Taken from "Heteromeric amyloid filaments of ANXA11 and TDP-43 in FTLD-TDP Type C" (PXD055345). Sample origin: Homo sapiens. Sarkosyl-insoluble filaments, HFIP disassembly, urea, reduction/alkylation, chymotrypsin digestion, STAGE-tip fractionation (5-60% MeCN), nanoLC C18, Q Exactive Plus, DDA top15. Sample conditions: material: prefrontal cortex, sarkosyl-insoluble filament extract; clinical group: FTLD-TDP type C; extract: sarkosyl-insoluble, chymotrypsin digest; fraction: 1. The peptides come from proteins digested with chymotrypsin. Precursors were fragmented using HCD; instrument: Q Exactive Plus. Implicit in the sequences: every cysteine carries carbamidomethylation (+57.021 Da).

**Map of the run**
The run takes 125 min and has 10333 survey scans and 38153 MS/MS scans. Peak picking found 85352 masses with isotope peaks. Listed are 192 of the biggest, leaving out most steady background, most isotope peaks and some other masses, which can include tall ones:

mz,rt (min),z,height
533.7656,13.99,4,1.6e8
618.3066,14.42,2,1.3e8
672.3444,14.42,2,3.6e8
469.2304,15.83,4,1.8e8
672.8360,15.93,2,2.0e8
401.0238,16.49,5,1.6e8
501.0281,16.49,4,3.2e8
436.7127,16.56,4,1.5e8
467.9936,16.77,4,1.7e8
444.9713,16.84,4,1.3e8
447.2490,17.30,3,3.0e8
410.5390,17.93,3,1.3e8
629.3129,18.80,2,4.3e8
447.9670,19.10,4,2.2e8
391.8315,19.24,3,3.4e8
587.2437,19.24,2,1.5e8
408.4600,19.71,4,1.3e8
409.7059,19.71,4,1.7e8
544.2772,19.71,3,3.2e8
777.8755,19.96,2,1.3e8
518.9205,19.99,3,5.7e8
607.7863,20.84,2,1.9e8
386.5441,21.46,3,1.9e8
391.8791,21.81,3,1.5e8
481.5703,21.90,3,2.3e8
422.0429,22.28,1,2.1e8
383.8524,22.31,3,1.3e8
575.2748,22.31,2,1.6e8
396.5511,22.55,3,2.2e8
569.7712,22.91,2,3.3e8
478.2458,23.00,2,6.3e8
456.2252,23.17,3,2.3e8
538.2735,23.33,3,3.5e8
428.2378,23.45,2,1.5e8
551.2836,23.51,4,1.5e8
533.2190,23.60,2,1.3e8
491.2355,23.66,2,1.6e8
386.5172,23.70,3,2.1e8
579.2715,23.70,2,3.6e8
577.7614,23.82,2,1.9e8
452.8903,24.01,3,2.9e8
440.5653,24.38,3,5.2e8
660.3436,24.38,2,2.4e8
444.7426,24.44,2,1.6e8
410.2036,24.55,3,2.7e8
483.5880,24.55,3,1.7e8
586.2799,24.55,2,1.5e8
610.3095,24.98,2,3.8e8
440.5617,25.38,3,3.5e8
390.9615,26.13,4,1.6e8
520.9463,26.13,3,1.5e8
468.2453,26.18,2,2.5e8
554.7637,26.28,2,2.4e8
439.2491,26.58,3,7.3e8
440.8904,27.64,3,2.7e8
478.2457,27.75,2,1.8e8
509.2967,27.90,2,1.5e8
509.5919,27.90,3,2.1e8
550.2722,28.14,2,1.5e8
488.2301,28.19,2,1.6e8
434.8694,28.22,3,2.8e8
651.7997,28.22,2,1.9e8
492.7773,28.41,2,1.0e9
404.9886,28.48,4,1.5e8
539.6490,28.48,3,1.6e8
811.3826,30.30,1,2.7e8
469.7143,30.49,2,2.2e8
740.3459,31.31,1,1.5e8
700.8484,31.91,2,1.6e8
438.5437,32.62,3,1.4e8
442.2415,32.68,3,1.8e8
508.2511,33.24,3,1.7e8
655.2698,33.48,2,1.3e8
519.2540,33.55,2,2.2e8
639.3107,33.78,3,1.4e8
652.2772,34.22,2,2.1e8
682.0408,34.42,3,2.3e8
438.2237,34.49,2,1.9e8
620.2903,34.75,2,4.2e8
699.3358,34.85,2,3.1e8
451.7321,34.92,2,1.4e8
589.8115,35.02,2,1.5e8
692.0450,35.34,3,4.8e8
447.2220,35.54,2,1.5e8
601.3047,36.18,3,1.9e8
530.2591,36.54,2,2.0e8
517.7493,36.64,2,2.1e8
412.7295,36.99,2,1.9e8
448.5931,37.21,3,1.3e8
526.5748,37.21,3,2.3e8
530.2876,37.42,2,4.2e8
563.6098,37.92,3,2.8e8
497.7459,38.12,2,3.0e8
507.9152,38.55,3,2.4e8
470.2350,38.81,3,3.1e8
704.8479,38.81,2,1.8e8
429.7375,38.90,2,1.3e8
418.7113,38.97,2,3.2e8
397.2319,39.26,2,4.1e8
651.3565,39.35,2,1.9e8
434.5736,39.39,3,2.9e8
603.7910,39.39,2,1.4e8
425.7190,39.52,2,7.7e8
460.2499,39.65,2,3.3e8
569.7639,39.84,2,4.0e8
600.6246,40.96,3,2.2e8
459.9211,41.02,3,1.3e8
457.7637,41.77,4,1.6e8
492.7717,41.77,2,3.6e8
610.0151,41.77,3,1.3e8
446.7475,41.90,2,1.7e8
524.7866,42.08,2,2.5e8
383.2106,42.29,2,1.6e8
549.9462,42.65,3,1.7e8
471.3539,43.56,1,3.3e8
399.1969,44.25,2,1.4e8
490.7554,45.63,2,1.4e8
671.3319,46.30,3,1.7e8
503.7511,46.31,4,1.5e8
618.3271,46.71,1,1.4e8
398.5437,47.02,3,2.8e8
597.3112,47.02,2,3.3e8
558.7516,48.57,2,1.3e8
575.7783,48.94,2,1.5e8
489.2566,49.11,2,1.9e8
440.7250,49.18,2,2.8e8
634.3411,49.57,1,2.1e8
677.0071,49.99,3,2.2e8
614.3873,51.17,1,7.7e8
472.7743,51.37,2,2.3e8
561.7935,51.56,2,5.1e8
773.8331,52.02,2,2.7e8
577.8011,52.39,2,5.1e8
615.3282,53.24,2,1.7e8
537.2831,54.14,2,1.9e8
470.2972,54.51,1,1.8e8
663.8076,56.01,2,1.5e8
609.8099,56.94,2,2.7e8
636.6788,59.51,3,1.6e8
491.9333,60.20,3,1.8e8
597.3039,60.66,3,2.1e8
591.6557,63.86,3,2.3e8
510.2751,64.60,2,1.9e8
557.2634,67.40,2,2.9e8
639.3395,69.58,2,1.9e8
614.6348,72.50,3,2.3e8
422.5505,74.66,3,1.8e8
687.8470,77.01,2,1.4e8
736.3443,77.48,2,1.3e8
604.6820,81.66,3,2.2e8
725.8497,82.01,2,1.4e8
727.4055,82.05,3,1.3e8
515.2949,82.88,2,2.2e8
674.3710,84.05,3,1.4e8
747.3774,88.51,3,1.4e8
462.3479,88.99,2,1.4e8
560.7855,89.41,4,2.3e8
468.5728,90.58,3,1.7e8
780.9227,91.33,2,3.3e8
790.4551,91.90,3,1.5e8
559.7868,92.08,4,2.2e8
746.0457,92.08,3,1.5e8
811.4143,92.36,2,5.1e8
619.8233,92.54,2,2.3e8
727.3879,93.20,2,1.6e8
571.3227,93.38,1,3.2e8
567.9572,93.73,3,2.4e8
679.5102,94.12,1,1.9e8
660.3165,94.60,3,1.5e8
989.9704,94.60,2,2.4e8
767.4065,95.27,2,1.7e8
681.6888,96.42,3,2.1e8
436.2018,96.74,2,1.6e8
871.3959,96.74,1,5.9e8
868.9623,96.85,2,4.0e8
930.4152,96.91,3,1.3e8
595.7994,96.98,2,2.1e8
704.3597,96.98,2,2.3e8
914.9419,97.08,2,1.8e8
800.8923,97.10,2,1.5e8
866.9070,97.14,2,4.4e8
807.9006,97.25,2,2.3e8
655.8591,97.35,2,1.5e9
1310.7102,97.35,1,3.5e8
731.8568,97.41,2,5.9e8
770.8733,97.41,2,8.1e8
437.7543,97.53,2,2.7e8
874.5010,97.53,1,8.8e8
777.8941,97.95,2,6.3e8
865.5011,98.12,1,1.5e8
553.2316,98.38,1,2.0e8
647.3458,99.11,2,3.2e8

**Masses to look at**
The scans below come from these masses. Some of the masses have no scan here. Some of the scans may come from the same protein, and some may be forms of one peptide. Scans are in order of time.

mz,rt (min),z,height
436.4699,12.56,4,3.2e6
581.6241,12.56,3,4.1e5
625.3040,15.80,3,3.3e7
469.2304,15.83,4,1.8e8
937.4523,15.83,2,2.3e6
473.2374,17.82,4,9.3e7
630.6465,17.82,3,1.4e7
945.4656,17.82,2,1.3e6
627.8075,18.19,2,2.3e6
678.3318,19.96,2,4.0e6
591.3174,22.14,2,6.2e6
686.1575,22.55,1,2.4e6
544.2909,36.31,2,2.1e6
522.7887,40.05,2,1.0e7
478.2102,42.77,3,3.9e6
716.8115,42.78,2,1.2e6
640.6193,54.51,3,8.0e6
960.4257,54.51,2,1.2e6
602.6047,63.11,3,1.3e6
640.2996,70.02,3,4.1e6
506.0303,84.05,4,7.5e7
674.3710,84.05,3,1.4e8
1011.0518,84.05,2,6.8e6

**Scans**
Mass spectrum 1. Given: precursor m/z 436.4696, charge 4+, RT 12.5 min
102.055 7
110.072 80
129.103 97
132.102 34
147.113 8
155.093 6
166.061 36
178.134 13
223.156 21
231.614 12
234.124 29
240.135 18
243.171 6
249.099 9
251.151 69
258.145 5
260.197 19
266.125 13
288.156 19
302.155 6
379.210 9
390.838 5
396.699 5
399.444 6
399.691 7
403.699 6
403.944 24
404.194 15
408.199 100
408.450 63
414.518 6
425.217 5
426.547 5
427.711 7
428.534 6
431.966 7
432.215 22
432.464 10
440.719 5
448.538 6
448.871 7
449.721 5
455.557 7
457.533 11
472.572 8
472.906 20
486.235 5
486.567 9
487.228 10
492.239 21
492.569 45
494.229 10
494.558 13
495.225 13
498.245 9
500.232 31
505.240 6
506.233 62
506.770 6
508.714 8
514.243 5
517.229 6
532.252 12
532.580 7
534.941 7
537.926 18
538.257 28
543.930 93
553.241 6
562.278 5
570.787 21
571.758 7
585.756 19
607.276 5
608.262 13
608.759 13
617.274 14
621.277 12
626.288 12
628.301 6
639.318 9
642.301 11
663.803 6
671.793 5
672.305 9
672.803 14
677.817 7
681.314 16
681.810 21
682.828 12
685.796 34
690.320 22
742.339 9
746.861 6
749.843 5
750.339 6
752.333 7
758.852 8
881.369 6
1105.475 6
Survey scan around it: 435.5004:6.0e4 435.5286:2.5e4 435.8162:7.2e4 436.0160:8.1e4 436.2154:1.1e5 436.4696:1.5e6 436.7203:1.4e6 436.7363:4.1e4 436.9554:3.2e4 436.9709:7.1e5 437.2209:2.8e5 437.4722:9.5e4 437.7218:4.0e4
Peak identities:
132.102,y1+ +L
260.197,y2+ +K
570.787,y9++
639.318,y10++ +H
426.547,y10+++
682.828,y11++ +S
455.557,y11+++
746.861,y12++ +Q
498.245,y12+++
543.930,y13+++ +H
408.199,y13++++
251.151,b2+ +LH
379.210,b3+ +Q
302.155,b5++ +SH
642.301,b10++
428.534,b10+++
677.817,b11++ +A
742.339,b12++ +E
495.225,b12+++
537.926,b13+++ +K
243.171,y2-NH3+
562.278,y9-NH3++
223.156,a2+
431.966,prec-H2O++++
432.215,prec-NH3++++
102.055,imm(E)
110.072,imm(H)
408.450,y13++++ M+1
432.464,prec-NH3++++ M+1
538.257,b13+++ M+1
Plausible peptides:
1. LHQSHEEREHAEKL - 0.99

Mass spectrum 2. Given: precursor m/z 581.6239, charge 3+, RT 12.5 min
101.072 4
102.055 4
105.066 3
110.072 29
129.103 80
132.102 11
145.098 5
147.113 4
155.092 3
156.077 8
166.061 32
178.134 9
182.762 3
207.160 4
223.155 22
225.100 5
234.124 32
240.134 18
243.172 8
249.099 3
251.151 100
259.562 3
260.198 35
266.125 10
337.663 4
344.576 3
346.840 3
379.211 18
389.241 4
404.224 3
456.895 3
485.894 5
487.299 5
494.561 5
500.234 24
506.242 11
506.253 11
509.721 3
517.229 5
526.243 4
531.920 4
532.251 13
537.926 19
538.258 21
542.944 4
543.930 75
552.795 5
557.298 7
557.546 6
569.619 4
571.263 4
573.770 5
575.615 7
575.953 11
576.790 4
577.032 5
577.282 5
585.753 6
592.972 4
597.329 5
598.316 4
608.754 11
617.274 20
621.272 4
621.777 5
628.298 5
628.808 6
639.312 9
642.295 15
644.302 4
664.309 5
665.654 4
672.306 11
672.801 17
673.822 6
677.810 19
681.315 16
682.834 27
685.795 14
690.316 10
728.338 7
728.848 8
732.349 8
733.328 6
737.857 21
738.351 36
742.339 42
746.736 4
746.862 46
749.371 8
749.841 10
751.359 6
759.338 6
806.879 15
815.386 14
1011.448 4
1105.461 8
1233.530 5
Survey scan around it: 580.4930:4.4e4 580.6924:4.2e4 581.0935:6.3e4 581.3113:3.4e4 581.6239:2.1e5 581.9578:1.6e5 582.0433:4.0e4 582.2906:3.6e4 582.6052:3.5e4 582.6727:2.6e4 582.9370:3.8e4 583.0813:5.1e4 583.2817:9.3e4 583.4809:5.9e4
Same neutral mass as scan 1, in a different charge state and at about the same time. Recurring here: that scan's b11++, b12++, y1+, y2+, y10++, y11++, y12++ and y13+++.
Peak identities:
132.102,y1+ +L
260.198,y2+ +K
389.241,y3+ +E
597.329,y5+ +HA
639.312,y10++
682.834,y11++ +S
746.862,y12++ +Q
815.386,y13++ +H
543.930,y13+++
251.151,b2+ +LH
379.211,b3+ +Q
732.349,b6+ +SHE
573.770,b9++ +ERE
642.295,b10++ +H
677.810,b11++ +A
742.339,b12++ +E
243.172,y2-NH3+
673.822,y11-H2O++
737.857,y12-H2O++
738.351,y12-NH3++
806.879,y13-NH3++
733.328,b12-H2O++
223.155,a2+
575.615,prec-H2O+++
575.953,prec-NH3+++
225.100,internal SH
266.125,internal HQ
101.072,imm(Q)
102.055,imm(E)
110.072,imm(H)
Plausible peptides:
1. LHQSHEEREHAEKL - 0.99

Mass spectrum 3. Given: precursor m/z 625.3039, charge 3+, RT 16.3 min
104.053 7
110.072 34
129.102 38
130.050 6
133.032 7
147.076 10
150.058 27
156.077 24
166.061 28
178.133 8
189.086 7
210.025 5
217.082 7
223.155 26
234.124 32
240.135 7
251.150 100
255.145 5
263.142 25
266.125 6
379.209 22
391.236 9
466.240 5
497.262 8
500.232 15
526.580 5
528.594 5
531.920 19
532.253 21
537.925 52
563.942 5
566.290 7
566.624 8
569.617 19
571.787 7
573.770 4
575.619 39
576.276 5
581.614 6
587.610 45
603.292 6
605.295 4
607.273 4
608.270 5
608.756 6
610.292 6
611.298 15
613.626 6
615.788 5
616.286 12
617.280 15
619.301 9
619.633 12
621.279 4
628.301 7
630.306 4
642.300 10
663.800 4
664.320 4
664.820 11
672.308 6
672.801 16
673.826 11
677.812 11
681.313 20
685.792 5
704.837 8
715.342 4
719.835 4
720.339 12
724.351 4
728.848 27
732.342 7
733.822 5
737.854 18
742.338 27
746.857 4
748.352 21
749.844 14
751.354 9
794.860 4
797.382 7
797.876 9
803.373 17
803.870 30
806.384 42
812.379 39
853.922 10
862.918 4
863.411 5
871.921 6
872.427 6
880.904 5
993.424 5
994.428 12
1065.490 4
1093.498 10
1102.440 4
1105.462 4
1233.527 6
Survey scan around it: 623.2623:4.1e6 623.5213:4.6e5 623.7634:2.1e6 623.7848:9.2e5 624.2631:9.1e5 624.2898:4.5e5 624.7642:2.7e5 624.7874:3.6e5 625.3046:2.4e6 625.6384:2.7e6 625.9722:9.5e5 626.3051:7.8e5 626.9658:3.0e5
Against scan 2, this peptide measures about 131.04 Da heavier. Shared peaks include scan 2's b2+, b3+, b6+, b9++, b10++, b11++ and b12++. Shifted by that mass, divided by the ion's charge: scan 2's y1+ to 263.142 (y2+ here), y2+ to 391.236 (y3+ here), y10++ to 704.837 (y11++ here), y11++ to 748.352 (y12++ here), y12++ to 812.379 (y13++ here).
Peak identities:
150.058,y1+ +M
263.142,y2+ +L
391.236,y3+ +K
571.787,y9++
704.837,y11++ +HE
748.352,y12++ +S
812.379,y13++ +Q
880.904,y14++ +H
587.610,y14+++
251.150,b2+ +LH
379.209,b3+ +Q
466.240,b4+ +S
603.292,b5+ +H
732.342,b6+ +E
573.770,b9++ +ERE
642.300,b10++ +H
677.812,b11++ +A
742.338,b12++ +E
806.384,b13++ +K
862.918,b14++ +L
803.373,y13-H2O++
803.870,y13-NH3++
733.822,b12-NH3++
797.382,b13-H2O++
797.876,b13-NH3++
853.922,b14-H2O++
223.155,a2+
619.301,prec-H2O+++
619.633,prec-NH3+++
266.125,internal HQ
104.053,imm(M)
110.072,imm(H)
Plausible peptides:
1. LHQSHEEREHAEKLM - 0.99

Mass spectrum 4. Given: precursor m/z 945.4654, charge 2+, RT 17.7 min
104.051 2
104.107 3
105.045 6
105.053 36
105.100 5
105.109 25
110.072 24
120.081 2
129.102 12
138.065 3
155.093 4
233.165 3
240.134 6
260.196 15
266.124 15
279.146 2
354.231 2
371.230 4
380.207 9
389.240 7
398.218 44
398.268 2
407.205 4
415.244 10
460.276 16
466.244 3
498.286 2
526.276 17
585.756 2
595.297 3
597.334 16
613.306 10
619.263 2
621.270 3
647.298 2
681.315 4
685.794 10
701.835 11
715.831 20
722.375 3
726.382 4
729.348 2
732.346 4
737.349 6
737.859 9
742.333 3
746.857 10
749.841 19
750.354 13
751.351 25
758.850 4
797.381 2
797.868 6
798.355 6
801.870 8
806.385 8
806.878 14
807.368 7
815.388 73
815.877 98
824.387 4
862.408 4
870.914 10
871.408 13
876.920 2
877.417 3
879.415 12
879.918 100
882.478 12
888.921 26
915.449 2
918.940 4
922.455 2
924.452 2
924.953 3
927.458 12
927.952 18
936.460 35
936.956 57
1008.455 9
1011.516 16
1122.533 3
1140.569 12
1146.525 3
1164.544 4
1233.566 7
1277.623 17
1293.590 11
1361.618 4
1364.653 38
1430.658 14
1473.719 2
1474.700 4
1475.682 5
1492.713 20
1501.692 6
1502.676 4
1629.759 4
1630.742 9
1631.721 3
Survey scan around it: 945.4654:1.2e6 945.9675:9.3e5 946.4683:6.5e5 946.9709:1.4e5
Compared with scan 2, this peptide measures about 147.07 Da heavier. Shared peaks include that scan's y2+, y3+, y5+, y12++ and y13++. Moved by the same mass, divided by the ion's charge: that scan's b2+ to 398.218 (b3+ here), b3+ to 526.276 (b4+ here), b6+ to 879.415 (b7+ here), b9++ to 647.298 (b10++ here), b10++ to 715.831 (b11++ here).
Peak identities:
260.196,y2+ +KL
389.240,y3+ +E
460.276,y4+ +A
597.334,y5+ +H
726.382,y6+ +E
882.478,y7+ +R
1011.516,y8+ +E
1140.569,y9+ +E
1277.623,y10+ +H
1364.653,y11+ +S
1492.713,y12+ +Q
746.857,y12++
1629.759,y13+ +H
815.388,y13++
398.218,b3+ +FLH
526.276,b4+ +Q
613.306,b5+ +S
750.354,b6+ +H
879.415,b7+ +E
1008.455,b8+ +E
1164.544,b9+ +R
1293.590,b10+ +E
647.298,b10++
1430.658,b11+ +H
715.831,b11++
1501.692,b12+ +A
751.351,b12++
1630.742,b13+ +E
815.877,b13++
879.918,b14++ +K
371.230,y3-H2O+
1122.533,y9-H2O+
1474.700,y12-H2O+
1475.682,y12-NH3+
737.859,y12-H2O++
806.385,y13-H2O++
380.207,b3-H2O+
595.297,b5-H2O+
732.346,b6-H2O+
1146.525,b9-H2O+
742.333,b12-H2O++
806.878,b13-H2O++
807.368,b13-NH3++
870.914,b14-H2O++
871.408,b14-NH3++
233.165,a2+
722.375,a6+
936.460,prec-H2O++
936.956,prec-NH3++
266.124,internal HQ
466.244,internal LHQS
110.072,imm(H)
120.081,imm(F)
Plausible peptides:
1. FLHQSHEEREHAEKL - 0.99

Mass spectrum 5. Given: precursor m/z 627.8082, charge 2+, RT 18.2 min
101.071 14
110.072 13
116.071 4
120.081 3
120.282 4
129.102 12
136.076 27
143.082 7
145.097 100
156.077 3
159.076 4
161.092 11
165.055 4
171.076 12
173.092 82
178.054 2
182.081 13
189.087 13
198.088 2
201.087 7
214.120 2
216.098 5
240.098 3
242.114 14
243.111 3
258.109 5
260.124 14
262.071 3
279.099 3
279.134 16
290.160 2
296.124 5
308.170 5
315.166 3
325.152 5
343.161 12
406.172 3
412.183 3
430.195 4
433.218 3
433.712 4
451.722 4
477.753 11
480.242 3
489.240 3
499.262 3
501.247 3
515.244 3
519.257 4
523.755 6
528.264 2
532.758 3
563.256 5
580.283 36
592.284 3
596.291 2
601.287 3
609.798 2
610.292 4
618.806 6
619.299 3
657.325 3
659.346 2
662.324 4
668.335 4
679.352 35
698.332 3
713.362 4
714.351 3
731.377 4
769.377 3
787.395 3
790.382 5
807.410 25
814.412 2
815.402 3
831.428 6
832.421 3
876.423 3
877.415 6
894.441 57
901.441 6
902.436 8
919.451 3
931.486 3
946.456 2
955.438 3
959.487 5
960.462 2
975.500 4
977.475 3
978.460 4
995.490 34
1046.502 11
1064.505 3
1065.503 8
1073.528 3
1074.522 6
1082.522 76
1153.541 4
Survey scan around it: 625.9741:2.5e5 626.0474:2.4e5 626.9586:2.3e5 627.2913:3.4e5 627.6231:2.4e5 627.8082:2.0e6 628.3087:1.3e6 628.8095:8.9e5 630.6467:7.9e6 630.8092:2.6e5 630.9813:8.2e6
Peak identities:
182.081,y1+ +Y
296.124,y2+ +N
580.283,y4+ +RQ
679.352,y5+ +V
807.410,y6+ +Q
894.441,y7+ +S
995.490,y8+ +T
1082.522,y9+ +S
173.092,b2+ +TA
260.124,b3+ +S
831.428,b8+
959.487,b9+ +Q
1073.528,b10+ +N
279.099,y2-NH3+
406.172,y3-H2O+
563.256,y4-NH3+
662.324,y5-NH3+
790.382,y6-NH3+
877.415,y7-NH3+
977.475,y8-H2O+
978.460,y8-NH3+
489.240,y8-H2O++
1064.505,y9-H2O+
1065.503,y9-NH3+
532.758,y9-H2O++
242.114,b3-H2O+
343.161,b4-H2O+
430.195,b5-H2O+
657.325,b7-H2O+
814.412,b8-NH3+
528.264,b10-H2O++
145.097,a2+
618.806,prec-H2O++
619.299,prec-NH3++
159.076,internal AS
161.092,internal ST-CO
171.076,internal ST-H2O
189.087,internal ST
198.088,internal SQ-H2O
216.098,internal SQ
315.166,internal SQV
101.071,imm(Q)
136.076,imm(Y)
Plausible peptides:
1. TASTSQVRQNY - 0.99

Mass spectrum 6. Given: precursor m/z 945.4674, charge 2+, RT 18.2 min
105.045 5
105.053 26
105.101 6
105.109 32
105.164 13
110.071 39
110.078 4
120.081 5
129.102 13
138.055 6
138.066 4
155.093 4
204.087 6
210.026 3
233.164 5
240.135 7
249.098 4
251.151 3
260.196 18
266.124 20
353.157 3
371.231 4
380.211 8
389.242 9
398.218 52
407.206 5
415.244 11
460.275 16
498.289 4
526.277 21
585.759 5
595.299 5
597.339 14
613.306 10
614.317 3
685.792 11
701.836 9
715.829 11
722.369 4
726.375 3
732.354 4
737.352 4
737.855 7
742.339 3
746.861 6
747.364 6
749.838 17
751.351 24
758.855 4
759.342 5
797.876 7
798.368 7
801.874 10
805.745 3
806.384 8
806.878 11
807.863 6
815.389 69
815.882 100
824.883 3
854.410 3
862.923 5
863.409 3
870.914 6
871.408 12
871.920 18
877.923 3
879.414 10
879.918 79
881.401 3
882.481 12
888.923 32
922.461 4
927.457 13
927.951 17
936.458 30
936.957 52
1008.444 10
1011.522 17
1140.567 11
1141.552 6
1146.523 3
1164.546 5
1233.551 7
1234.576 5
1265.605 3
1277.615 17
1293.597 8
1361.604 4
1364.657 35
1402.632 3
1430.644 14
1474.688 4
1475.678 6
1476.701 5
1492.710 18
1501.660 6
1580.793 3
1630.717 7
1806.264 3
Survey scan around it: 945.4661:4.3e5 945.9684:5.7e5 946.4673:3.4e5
The same precursor as scan 4. Recurring here: scan 4's y7+, y8+, y9+, y10+, y11+, y12+, y12++ and y13++.
Peak identities:
260.196,y2+ +KL
389.242,y3+ +E
460.275,y4+ +A
597.339,y5+ +H
726.375,y6+ +E
882.481,y7+ +R
1011.522,y8+ +E
1140.567,y9+ +E
1277.615,y10+ +H
1364.657,y11+ +S
1492.710,y12+ +Q
746.861,y12++
815.389,y13++ +H
871.920,y14++ +L
398.218,b3+ +FLH
526.277,b4+ +Q
613.306,b5+ +S
879.414,b7+ +HE
1008.444,b8+ +E
1164.546,b9+ +R
1293.597,b10+ +E
1430.644,b11+ +H
715.829,b11++
751.351,b12++ +A
1630.717,b13+ +E
815.882,b13++
879.918,b14++ +K
371.231,y3-H2O+
1474.688,y12-H2O+
1475.678,y12-NH3+
737.855,y12-H2O++
806.384,y13-H2O++
862.923,y14-H2O++
863.409,y14-NH3++
380.211,b3-H2O+
595.299,b5-H2O+
732.354,b6-H2O+
1146.523,b9-H2O+
742.339,b12-H2O++
806.878,b13-H2O++
870.914,b14-H2O++
871.408,b14-NH3++
233.164,a2+
1265.605,a10+
936.458,prec-H2O++
936.957,prec-NH3++
251.151,internal LH
266.124,internal HQ
353.157,internal HQS
110.071,imm(H)
120.081,imm(F)
747.364,y12++ M+1
Plausible peptides:
1. FLHQSHEEREHAEKL - 0.99

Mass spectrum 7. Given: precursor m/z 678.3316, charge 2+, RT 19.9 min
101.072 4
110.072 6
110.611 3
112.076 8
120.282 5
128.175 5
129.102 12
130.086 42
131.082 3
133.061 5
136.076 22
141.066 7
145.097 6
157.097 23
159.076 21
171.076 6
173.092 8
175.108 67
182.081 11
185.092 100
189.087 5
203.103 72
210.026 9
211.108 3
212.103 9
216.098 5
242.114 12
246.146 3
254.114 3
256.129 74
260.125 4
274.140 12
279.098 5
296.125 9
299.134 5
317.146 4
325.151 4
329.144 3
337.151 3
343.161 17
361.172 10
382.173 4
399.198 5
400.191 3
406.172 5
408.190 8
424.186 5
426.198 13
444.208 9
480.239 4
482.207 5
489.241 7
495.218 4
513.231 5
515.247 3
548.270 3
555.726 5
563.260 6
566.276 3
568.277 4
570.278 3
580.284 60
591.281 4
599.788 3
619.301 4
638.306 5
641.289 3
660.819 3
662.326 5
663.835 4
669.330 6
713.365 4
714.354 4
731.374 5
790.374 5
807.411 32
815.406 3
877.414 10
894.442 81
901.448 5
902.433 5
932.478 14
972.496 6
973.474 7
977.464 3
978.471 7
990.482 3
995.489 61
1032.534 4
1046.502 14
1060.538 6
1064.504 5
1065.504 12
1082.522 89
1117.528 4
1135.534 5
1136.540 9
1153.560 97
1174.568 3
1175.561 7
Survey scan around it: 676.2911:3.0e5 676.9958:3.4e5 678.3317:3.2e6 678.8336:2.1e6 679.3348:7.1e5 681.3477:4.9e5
Relative to scan 5, this peptide measures about 101.05 Da heavier. The peaks in common include scan 5's y1+, y2+, y4+, y6+, y7+, y8+ and y9+. Moved by the same mass: that scan's b2+ to 274.140 (b3+ here), b3+ to 361.172 (b4+ here), b8+ to 932.478 (b9+ here), b9+ to 1060.538 (b10+ here).
Peak identities:
182.081,y1+ +Y
296.125,y2+ +N
424.186,y3+ +Q
580.284,y4+ +R
807.411,y6+ +QV
894.442,y7+ +S
995.489,y8+ +T
1082.522,y9+ +S
1153.560,y10+ +A
203.103,b2+ +TT
274.140,b3+ +A
361.172,b4+ +S
932.478,b9+
1060.538,b10+ +Q
279.098,y2-NH3+
406.172,y3-H2O+
563.260,y4-NH3+
662.326,y5-NH3+
877.414,y7-NH3+
978.471,y8-NH3+
489.241,y8-H2O++
1064.504,y9-H2O+
1065.504,y9-NH3+
1136.540,y10-NH3+
568.277,y10-H2O++
185.092,b2-H2O+
256.129,b3-H2O+
343.161,b4-H2O+
444.208,b5-H2O+
175.108,a2+
246.146,a3+
669.330,prec-H2O++
131.082,internal AS-CO
141.066,internal AS-H2O
145.097,internal TA-CO
159.076,internal AS
171.076,internal ST-H2O
173.092,internal TA
189.087,internal ST
216.098,internal SQ
242.114,internal TAS-H2O
260.125,internal TAS
299.134,internal TSQ-H2O
317.146,internal TSQ
101.072,imm(Q)
136.076,imm(Y)
Plausible peptides:
1. TTASTSQVRQNY - 0.99

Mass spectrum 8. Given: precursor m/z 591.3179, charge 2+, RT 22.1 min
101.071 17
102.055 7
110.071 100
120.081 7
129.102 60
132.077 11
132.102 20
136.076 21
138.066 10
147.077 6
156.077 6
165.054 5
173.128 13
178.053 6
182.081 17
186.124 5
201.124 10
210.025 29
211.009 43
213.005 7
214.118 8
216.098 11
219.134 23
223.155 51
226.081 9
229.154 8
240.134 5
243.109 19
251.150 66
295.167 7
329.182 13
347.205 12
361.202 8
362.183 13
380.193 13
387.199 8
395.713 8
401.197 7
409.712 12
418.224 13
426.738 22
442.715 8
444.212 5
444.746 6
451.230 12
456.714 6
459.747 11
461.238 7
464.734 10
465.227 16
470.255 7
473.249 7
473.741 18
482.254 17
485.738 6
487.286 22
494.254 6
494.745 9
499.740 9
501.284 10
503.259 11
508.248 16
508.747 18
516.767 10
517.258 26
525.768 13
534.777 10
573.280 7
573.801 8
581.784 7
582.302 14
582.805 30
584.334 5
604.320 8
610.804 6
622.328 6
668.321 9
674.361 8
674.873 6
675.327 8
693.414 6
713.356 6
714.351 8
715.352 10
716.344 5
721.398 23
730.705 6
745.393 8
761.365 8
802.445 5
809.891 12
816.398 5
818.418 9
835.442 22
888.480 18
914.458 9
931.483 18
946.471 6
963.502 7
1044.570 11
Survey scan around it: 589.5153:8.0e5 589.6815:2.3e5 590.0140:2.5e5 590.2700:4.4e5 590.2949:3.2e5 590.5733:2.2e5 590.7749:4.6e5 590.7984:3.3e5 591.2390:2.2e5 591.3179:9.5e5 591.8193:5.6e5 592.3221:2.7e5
Peak identities:
132.102,y1+ +L
219.134,y2+ +S
461.238,y4+ +NQ
802.445,y7+ +KNV
931.483,y8+ +E
1044.570,y9+ +L
251.150,b2+ +HL
380.193,b3+ +E
622.328,b5+ +KN
721.398,b6+ +V
361.202,b6++
835.442,b7+ +N
418.224,b7++
963.502,b8+ +Q
482.254,b8++
525.768,b9++ +S
201.124,y2-H2O+
329.182,y3-H2O+
444.212,y4-NH3+
914.458,y8-NH3+
362.183,b3-H2O+
604.320,b5-H2O+
818.418,b7-NH3+
409.712,b7-NH3++
946.471,b8-NH3+
473.249,b8-H2O++
473.741,b8-NH3++
516.767,b9-H2O++
517.258,b9-NH3++
223.155,a2+
582.805,prec-NH3++
186.124,internal NV-CO
214.118,internal NV
216.098,internal QS
243.109,internal NQ
101.071,imm(Q)
102.055,imm(E)
110.071,imm(H)
Plausible peptides:
1. HLEKNVNQSL - 0.99

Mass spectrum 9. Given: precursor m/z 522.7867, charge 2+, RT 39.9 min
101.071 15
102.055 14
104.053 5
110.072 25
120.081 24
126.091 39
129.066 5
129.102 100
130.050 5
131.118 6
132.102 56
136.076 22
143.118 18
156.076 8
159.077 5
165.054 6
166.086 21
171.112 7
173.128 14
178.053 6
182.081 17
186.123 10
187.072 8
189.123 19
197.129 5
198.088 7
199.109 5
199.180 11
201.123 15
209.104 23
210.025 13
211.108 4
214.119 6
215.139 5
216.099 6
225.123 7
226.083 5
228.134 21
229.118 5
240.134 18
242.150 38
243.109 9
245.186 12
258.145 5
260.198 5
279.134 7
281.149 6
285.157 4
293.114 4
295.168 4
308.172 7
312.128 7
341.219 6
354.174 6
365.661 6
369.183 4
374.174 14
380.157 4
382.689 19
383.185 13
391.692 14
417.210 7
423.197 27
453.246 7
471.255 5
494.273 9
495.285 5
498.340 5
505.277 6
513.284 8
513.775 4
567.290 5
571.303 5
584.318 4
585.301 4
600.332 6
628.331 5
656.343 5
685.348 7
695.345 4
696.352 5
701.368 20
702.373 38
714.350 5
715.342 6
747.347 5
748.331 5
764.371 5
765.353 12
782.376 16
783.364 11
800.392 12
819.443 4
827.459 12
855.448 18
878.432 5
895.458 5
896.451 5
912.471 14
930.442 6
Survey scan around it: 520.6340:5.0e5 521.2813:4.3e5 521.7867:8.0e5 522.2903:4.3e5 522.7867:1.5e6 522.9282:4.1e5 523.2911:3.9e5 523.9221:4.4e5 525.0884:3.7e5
Peak identities:
132.102,y1+ +L
245.186,y2+ +L
258.145,b2+ +EK
471.255,b4+ +NV
585.301,b5+ +N
800.392,b7+ +QS
240.134,b2-H2O+
354.174,b3-H2O+
453.246,b4-H2O+
567.290,b5-H2O+
695.345,b6-H2O+
782.376,b7-H2O+
783.364,b7-NH3+
391.692,b7-H2O++
895.458,b8-H2O+
896.451,b8-NH3+
102.055,a1+
101.071,imm(Q)
Plausible peptides:
1. EKNVNQSLL - 0.95

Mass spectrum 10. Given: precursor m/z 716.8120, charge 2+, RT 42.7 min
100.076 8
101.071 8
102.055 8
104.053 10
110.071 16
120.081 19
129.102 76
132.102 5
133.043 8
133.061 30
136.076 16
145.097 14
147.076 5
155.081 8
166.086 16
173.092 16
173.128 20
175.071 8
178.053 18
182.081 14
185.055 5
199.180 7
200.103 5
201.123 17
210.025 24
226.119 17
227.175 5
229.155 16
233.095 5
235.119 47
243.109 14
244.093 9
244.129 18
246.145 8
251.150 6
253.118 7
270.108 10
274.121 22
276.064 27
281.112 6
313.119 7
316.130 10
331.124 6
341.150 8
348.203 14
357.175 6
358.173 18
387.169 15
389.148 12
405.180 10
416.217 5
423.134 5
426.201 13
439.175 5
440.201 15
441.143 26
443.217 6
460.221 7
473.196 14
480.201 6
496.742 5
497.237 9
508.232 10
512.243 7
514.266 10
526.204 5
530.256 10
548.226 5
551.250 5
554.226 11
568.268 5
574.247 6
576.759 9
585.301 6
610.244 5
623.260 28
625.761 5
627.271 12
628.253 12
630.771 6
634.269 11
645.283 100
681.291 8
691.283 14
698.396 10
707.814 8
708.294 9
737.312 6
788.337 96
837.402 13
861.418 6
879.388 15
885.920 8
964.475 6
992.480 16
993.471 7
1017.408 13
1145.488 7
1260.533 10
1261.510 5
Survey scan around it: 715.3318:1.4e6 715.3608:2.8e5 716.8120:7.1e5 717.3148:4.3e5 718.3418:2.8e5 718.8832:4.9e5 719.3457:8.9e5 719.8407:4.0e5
Peak identities:
166.086,y1+ +F
281.112,y2+ +D
441.143,y3+ +C
554.226,y4+ +L
691.283,y5+ +H
788.337,y6+ +P
1017.408,y8+ +ND
1145.488,y9+ +K
1260.533,y10+ +D
630.771,y10++
681.291,y11++ +T
173.092,b2+ +AT
416.217,b4+ +DK
530.256,b5+ +N
645.283,b6+ +D
879.388,b8+ +PH
440.201,b8++
992.480,b9+ +L
496.742,b9++
576.759,b10++ +C
634.269,b11++ +D
423.134,y3-H2O+
155.081,b2-H2O+
270.108,b3-H2O+
512.243,b5-H2O+
627.271,b6-H2O+
628.253,b6-NH3+
625.761,b11-NH3++
145.097,a2+
707.814,prec-H2O++
708.294,prec-NH3++
235.119,internal PH
244.129,internal DK
251.150,internal HL
274.121,internal LC
276.064,internal CD
348.203,internal PHL
358.173,internal DKN
389.148,internal LCD
473.196,internal DKND
508.232,internal PHLC
526.204,internal HLCD
623.260,internal PHLCD
110.071,imm(H)
120.081,imm(F)
133.043,imm(C(cam))
Plausible peptides:
1. ATDKNDPHLCDF - 0.99

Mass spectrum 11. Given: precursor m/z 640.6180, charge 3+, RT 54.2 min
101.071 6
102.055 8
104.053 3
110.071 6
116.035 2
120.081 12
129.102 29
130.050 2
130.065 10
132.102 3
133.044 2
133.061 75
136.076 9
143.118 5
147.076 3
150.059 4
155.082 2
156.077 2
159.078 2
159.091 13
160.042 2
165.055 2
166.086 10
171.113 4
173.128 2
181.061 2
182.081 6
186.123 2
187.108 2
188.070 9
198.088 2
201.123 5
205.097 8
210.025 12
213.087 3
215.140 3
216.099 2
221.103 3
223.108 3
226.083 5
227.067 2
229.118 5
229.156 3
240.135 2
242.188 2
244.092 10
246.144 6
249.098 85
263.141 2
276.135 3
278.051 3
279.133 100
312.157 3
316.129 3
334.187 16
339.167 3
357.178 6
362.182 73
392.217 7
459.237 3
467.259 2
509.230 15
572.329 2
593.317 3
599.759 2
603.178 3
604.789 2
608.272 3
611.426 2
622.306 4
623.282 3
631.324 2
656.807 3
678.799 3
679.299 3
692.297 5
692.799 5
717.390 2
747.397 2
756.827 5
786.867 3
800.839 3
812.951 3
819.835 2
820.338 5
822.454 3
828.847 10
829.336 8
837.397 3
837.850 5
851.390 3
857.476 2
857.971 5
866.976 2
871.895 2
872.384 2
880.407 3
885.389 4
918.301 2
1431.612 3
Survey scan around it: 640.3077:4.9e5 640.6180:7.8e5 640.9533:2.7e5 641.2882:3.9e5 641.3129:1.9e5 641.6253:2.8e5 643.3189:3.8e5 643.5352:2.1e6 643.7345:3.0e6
Peak identities:
133.061,y1+ +N
246.144,y2+ +L
820.338,y7+
244.092,b2+ +QD
357.178,b3+ +I
608.272,b10++
837.850,b14++
116.035,y1-NH3+
229.118,y2-NH3+
226.083,b2-H2O+
227.067,b2-NH3+
339.167,b3-H2O+
467.259,b4-H2O+
599.759,b10-NH3++
692.297,b11-H2O++
692.799,b11-NH3++
756.827,b12-H2O++
800.839,b13-NH3++
828.847,b14-H2O++
829.336,b14-NH3++
885.389,b15-H2O++
101.071,a1+
216.099,a2+
102.055,imm(E)
133.044,imm(C(cam))
159.091,imm(W)
Plausible peptides:
1. QDIKKPDCDDWESGLN - 0.90

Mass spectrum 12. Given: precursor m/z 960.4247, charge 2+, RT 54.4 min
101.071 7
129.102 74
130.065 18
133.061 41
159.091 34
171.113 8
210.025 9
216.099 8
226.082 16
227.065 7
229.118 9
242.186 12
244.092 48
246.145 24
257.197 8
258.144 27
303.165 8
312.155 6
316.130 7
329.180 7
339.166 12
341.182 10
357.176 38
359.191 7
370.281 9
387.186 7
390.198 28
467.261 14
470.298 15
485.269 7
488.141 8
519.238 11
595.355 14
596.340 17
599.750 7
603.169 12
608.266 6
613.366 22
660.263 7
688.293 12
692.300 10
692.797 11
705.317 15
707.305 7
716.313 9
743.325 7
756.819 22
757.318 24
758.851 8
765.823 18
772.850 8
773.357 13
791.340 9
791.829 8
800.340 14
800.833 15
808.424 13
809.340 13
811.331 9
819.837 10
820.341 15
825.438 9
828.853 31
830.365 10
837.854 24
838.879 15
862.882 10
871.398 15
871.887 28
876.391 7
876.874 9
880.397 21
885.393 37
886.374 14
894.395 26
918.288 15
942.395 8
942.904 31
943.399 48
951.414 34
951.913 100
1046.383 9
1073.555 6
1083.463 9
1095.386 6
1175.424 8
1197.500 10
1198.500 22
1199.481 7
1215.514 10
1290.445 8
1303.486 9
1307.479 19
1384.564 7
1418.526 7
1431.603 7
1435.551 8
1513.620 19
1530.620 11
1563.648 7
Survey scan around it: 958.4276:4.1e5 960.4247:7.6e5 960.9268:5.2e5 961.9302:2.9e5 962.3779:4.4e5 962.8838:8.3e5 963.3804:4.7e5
The same neutral mass as scan 11, at another charge and at about the same time. Shared peaks include that scan's b2+, b3+, b10++, b14++, y1+, y2+ and y7+.
Peak identities:
133.061,y1+ +N
246.145,y2+ +L
303.165,y3+ +G
390.198,y4+ +S
519.238,y5+ +E
705.317,y6+ +W
820.341,y7+ +D
1095.386,y9+ +CD
1307.479,y11+ +PD
1435.551,y12+ +K
1563.648,y13+ +K
838.879,y14++ +I
244.092,b2+ +QD
357.176,b3+ +I
485.269,b4+ +K
613.366,b5+ +K
825.438,b7+ +PD
1215.514,b10+ +CDD
608.266,b10++
1530.620,b12+ +WE
765.823,b12++
809.340,b13++ +S
837.854,b14++ +G
894.395,b15++ +L
229.118,y2-NH3+
688.293,y6-NH3+
1290.445,y11-NH3+
1418.526,y12-NH3+
830.365,y14-NH3++
226.082,b2-H2O+
227.065,b2-NH3+
339.166,b3-H2O+
467.261,b4-H2O+
595.355,b5-H2O+
596.340,b5-NH3+
808.424,b7-NH3+
1083.463,b9-NH3+
1197.500,b10-H2O+
1198.500,b10-NH3+
599.750,b10-NH3++
1384.564,b11-NH3+
692.300,b11-H2O++
692.797,b11-NH3++
1513.620,b12-NH3+
756.819,b12-H2O++
757.318,b12-NH3++
800.340,b13-H2O++
800.833,b13-NH3++
828.853,b14-H2O++
885.393,b15-H2O++
101.071,a1+
216.099,a2+
329.180,a3+
951.414,prec-H2O++
951.913,prec-NH3++
171.113,internal GL
242.186,internal IK
257.197,internal KK
258.144,internal SGL
316.130,internal WE
341.182,internal KPD
370.281,internal IKK
387.186,internal ESGL
488.141,internal PDCD
603.169,internal PDCDD
159.091,imm(W)
Plausible peptides:
1. QDIKKPDCDDWESGLN - 0.99

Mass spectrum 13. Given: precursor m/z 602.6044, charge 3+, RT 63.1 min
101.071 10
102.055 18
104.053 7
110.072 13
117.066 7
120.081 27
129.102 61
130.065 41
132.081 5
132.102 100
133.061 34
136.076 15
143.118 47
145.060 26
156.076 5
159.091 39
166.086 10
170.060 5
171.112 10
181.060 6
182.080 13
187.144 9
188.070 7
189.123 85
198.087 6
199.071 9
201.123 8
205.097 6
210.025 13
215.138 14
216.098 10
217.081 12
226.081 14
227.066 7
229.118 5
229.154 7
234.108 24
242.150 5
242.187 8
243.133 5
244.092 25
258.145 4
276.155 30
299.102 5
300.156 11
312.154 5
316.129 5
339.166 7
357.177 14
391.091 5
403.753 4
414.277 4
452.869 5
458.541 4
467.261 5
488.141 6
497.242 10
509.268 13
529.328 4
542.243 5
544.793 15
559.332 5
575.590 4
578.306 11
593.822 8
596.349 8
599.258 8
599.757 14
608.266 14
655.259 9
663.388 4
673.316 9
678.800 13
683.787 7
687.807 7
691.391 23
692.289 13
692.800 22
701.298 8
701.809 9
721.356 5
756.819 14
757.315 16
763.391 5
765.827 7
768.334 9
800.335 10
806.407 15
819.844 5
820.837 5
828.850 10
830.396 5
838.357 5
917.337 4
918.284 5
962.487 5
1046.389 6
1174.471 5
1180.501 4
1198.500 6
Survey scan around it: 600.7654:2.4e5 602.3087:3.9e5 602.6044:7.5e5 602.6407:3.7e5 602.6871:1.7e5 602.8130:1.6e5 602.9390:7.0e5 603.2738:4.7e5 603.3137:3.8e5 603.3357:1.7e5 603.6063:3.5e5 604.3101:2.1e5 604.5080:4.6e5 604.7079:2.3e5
Compared with scan 11, this peptide measures about 114.04 Da lighter. The peaks in common include that scan's b2+, b3+ and b10++. Moved by the same mass: that scan's y2+ to 132.102 (y1+ here).
Peak identities:
132.102,y1+ +L
189.123,y2+ +G
276.155,y3+ +S
244.092,b2+ +QD
357.177,b3+ +I
608.266,b10++
765.827,b12++ +WE
171.112,y2-H2O+
258.145,y3-H2O+
226.081,b2-H2O+
227.066,b2-NH3+
339.166,b3-H2O+
467.261,b4-H2O+
542.243,b9-NH3++
1198.500,b10-NH3+
599.258,b10-H2O++
599.757,b10-NH3++
692.800,b11-NH3++
756.819,b12-H2O++
757.315,b12-NH3++
800.335,b13-H2O++
828.850,b14-H2O++
101.071,a1+
216.098,a2+
391.091,internal DCD
488.141,internal PDCD
102.055,imm(E)
159.091,imm(W)
Plausible peptides:
1. QDIKKPDCDDWESGL - 0.99

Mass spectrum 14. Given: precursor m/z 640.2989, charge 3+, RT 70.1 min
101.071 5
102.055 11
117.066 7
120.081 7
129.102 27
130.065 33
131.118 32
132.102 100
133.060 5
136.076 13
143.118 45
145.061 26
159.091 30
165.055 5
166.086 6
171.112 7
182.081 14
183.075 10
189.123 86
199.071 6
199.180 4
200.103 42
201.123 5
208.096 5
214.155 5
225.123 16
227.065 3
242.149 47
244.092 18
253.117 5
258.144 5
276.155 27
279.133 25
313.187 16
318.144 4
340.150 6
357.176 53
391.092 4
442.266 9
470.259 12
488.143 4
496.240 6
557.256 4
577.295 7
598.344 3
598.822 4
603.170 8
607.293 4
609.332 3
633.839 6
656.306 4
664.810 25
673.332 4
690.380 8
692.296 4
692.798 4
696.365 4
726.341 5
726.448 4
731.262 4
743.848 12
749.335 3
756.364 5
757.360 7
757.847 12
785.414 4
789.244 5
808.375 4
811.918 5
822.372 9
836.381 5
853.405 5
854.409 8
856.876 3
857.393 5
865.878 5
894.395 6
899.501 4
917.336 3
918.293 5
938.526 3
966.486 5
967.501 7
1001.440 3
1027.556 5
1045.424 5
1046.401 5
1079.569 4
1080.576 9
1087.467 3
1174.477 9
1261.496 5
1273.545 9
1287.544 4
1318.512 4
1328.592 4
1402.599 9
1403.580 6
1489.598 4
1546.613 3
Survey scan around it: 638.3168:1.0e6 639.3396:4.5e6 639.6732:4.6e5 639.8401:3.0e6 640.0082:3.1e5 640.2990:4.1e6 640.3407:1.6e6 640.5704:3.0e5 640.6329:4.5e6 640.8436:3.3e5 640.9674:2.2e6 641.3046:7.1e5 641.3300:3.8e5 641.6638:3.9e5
Compared with scan 13, the neutral mass is about 113.08 Da heavier. Shared peaks include that scan's y1+, y2+ and y3+. Moved by the same mass, divided by the ion's charge: that scan's b2+ to 357.176 (b3+ here), b3+ to 470.259 (b4+ here), b10++ to 664.810 (b11++ here), b12++ to 822.372 (b13++ here).
Peak identities:
132.102,y1+ +L
189.123,y2+ +G
276.155,y3+ +S
242.149,b2+ +LQ
357.176,b3+ +D
470.259,b4+ +I
726.448,b6+ +KK
938.526,b8+ +PD
607.293,b10++ +CD
664.810,b11++ +D
757.847,b12++ +W
822.372,b13++ +E
865.878,b14++ +S
894.395,b15++ +G
171.112,y2-H2O+
258.144,y3-H2O+
225.123,b2-NH3+
340.150,b3-NH3+
749.335,b12-NH3++
856.876,b14-H2O++
214.155,a2+
442.266,a4+
117.066,internal SG-CO
145.061,internal SG
244.092,internal QD
391.092,internal DCD
488.143,internal PDCD
603.170,internal PDCDD
789.244,internal PDCDDW
101.071,imm(Q)
102.055,imm(E)
159.091,imm(W)
Plausible peptides:
1. LQDIKKPDCDDWESGL - 0.99

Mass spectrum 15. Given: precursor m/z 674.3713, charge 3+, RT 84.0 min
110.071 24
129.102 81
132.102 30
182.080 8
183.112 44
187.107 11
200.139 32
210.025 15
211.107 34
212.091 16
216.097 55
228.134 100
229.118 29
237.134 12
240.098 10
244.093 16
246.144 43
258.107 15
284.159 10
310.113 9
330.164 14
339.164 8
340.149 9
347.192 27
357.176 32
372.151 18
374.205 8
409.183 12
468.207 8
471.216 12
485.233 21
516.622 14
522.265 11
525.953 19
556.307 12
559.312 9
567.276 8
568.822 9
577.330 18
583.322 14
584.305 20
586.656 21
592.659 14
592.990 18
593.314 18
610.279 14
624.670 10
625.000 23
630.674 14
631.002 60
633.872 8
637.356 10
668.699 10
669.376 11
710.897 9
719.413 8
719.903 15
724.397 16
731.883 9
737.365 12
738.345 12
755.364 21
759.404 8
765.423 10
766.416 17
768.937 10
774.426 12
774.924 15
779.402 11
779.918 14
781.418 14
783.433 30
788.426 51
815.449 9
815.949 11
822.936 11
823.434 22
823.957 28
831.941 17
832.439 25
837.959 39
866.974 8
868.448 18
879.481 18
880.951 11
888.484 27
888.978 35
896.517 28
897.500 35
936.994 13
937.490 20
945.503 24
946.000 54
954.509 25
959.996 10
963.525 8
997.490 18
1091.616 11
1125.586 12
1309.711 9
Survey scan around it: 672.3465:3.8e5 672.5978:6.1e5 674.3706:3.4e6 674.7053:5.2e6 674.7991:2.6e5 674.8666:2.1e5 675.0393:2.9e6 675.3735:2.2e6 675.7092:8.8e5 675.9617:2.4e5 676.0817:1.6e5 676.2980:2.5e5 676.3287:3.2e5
Peak identities:
132.102,y1+ +L
246.144,y2+ +N
347.192,y3+ +T
583.322,y5+ +HV
755.364,y7+ +GD
868.448,y8+ +L
997.490,y9+ +E
1125.586,y10+ +K
1309.711,y12+ +AI
719.413,y13++ +K
768.937,y14++ +V
954.509,y17++ +NEQ
228.134,b2+ +LN
357.176,b3+ +E
485.233,b4+ +Q
584.305,b5+ +V
783.433,b7+ +KA
896.517,b8+ +I
577.330,b10++ +KE
633.872,b11++ +L
719.903,b13++ +GD
788.426,b14++ +H
837.959,b15++ +V
888.484,b16++ +T
945.503,b17++ +N
229.118,y2-NH3+
330.164,y3-NH3+
737.365,y7-H2O+
738.345,y7-NH3+
823.957,y15-H2O++
888.978,y16-NH3++
946.000,y17-NH3++
211.107,b2-NH3+
339.164,b3-H2O+
340.149,b3-NH3+
468.207,b4-NH3+
567.276,b5-NH3+
765.423,b7-H2O+
766.416,b7-NH3+
879.481,b8-NH3+
568.822,b10-NH3++
710.897,b13-H2O++
779.918,b14-NH3++
936.994,b17-NH3++
200.139,a2+
556.307,a5+
668.699,prec-NH3+++
216.097,internal TN
237.134,internal HV
240.098,internal EQ-H2O
244.093,internal NE
258.107,internal EQ
310.113,internal GDH
372.151,internal NEQ
409.183,internal GDHV
471.216,internal NEQV
110.071,imm(H)
937.490,b17-NH3++ M+1
Plausible peptides:
1. LNEQVKAIKELGDHVTNL - 0.99

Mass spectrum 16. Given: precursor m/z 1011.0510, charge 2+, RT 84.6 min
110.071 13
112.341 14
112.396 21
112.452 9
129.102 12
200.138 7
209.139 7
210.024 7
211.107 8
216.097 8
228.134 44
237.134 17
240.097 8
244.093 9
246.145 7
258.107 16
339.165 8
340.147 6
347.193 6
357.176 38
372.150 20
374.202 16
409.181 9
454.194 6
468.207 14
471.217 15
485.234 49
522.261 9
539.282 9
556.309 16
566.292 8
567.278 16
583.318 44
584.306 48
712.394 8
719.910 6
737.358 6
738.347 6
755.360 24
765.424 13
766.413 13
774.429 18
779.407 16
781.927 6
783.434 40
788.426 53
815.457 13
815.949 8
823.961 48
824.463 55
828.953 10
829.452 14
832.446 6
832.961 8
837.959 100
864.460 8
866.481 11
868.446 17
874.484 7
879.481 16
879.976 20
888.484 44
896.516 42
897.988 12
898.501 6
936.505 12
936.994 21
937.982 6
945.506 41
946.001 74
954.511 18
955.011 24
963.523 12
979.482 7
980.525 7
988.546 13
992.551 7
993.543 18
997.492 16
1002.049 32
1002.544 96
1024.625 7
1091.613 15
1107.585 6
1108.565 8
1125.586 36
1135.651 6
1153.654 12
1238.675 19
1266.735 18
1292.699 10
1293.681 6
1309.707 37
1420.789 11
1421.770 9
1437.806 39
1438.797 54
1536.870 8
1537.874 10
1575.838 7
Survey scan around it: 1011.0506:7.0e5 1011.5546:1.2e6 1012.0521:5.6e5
The same neutral mass as scan 15, at another charge. Recurring here: that scan's y3+, y5+, y7+, y8+, y9+, y10+, y12+ and y17++.
Peak identities:
246.145,y2+ +NL
347.193,y3+ +T
583.318,y5+ +HV
755.360,y7+ +GD
868.446,y8+ +L
997.492,y9+ +E
1125.586,y10+ +K
1238.675,y11+ +I
1309.707,y12+ +A
1437.806,y13+ +K
1536.870,y14+ +V
832.961,y15++ +Q
954.511,y17++ +NE
228.134,b2+ +LN
357.176,b3+ +E
485.234,b4+ +Q
584.306,b5+ +V
712.394,b6+ +K
783.434,b7+ +A
896.516,b8+ +I
1153.654,b10+ +KE
1266.735,b11+ +L
1438.797,b13+ +GD
1575.838,b14+ +H
788.426,b14++
837.959,b15++ +V
888.484,b16++ +T
945.506,b17++ +N
737.358,y7-H2O+
738.347,y7-NH3+
979.482,y9-H2O+
1107.585,y10-H2O+
1108.565,y10-NH3+
823.961,y15-H2O++
946.001,y17-NH3++
211.107,b2-NH3+
339.165,b3-H2O+
340.147,b3-NH3+
468.207,b4-NH3+
566.292,b5-H2O+
567.278,b5-NH3+
765.424,b7-H2O+
766.413,b7-NH3+
1135.651,b10-H2O+
1421.770,b13-NH3+
828.953,b15-H2O++
829.452,b15-NH3++
879.976,b16-NH3++
936.505,b17-H2O++
936.994,b17-NH3++
200.138,a2+
556.309,a5+
1002.049,prec-H2O++
1002.544,prec-NH3++
209.139,internal HV-CO
216.097,internal TN
237.134,internal HV
240.097,internal EQ-H2O
244.093,internal NE
258.107,internal EQ
372.150,internal NEQ
409.181,internal GDHV
471.217,internal NEQV
110.071,imm(H)
824.463,y15-H2O++ M+1
955.011,y17++ M+1
1537.874,y14+ M+1
Plausible peptides:
1. LNEQVKAIKELGDHVTNL - 0.99

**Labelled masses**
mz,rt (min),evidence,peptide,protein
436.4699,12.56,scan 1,LHQSHEEREHAEKL,FTH1
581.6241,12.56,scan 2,LHQSHEEREHAEKL,FTH1
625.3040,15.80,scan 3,LHQSHEEREHAEKLM,FTH1
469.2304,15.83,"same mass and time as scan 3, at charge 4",LHQSHEEREHAEKLM,FTH1
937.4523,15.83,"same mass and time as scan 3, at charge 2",LHQSHEEREHAEKLM,FTH1
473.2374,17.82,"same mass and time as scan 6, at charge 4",FLHQSHEEREHAEKL,FTH1
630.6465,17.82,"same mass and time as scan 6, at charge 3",FLHQSHEEREHAEKL,FTH1
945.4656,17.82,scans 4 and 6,FLHQSHEEREHAEKL,FTH1
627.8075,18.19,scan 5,TASTSQVRQNY,FTH1
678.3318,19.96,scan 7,TTASTSQVRQNY,FTH1
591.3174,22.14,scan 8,HLEKNVNQSL,FTH1 (or a close relative)
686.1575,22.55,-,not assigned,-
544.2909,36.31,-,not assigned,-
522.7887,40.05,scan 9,EKNVNQSLL,FTH1 (or a close relative)
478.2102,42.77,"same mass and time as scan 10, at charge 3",ATDKNDPHLCDF,FTH1
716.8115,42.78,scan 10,ATDKNDPHLCDF,FTH1
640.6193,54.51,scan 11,QDIKKPDCDDWESGLN,FTH1
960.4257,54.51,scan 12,QDIKKPDCDDWESGLN,FTH1
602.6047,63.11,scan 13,QDIKKPDCDDWESGL,FTH1
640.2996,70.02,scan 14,LQDIKKPDCDDWESGL,FTH1
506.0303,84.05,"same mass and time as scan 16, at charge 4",LNEQVKAIKELGDHVTNL,FTH1
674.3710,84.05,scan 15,LNEQVKAIKELGDHVTNL,FTH1
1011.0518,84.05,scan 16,LNEQVKAIKELGDHVTNL,FTH1

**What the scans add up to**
- Scans 1, 2, 3, 4, 5, 6, 7, 8, 9, 10, 11, 12, 13, 14, 15 and 16: 12 peptides of Ferritin heavy chain (FTH1, P02794). These scans cover residues 2-13, 56-71, 83-99, 106-116, 122-133 and 139-156 of its 183 residues. 2 of the peptides could also come from a close relative.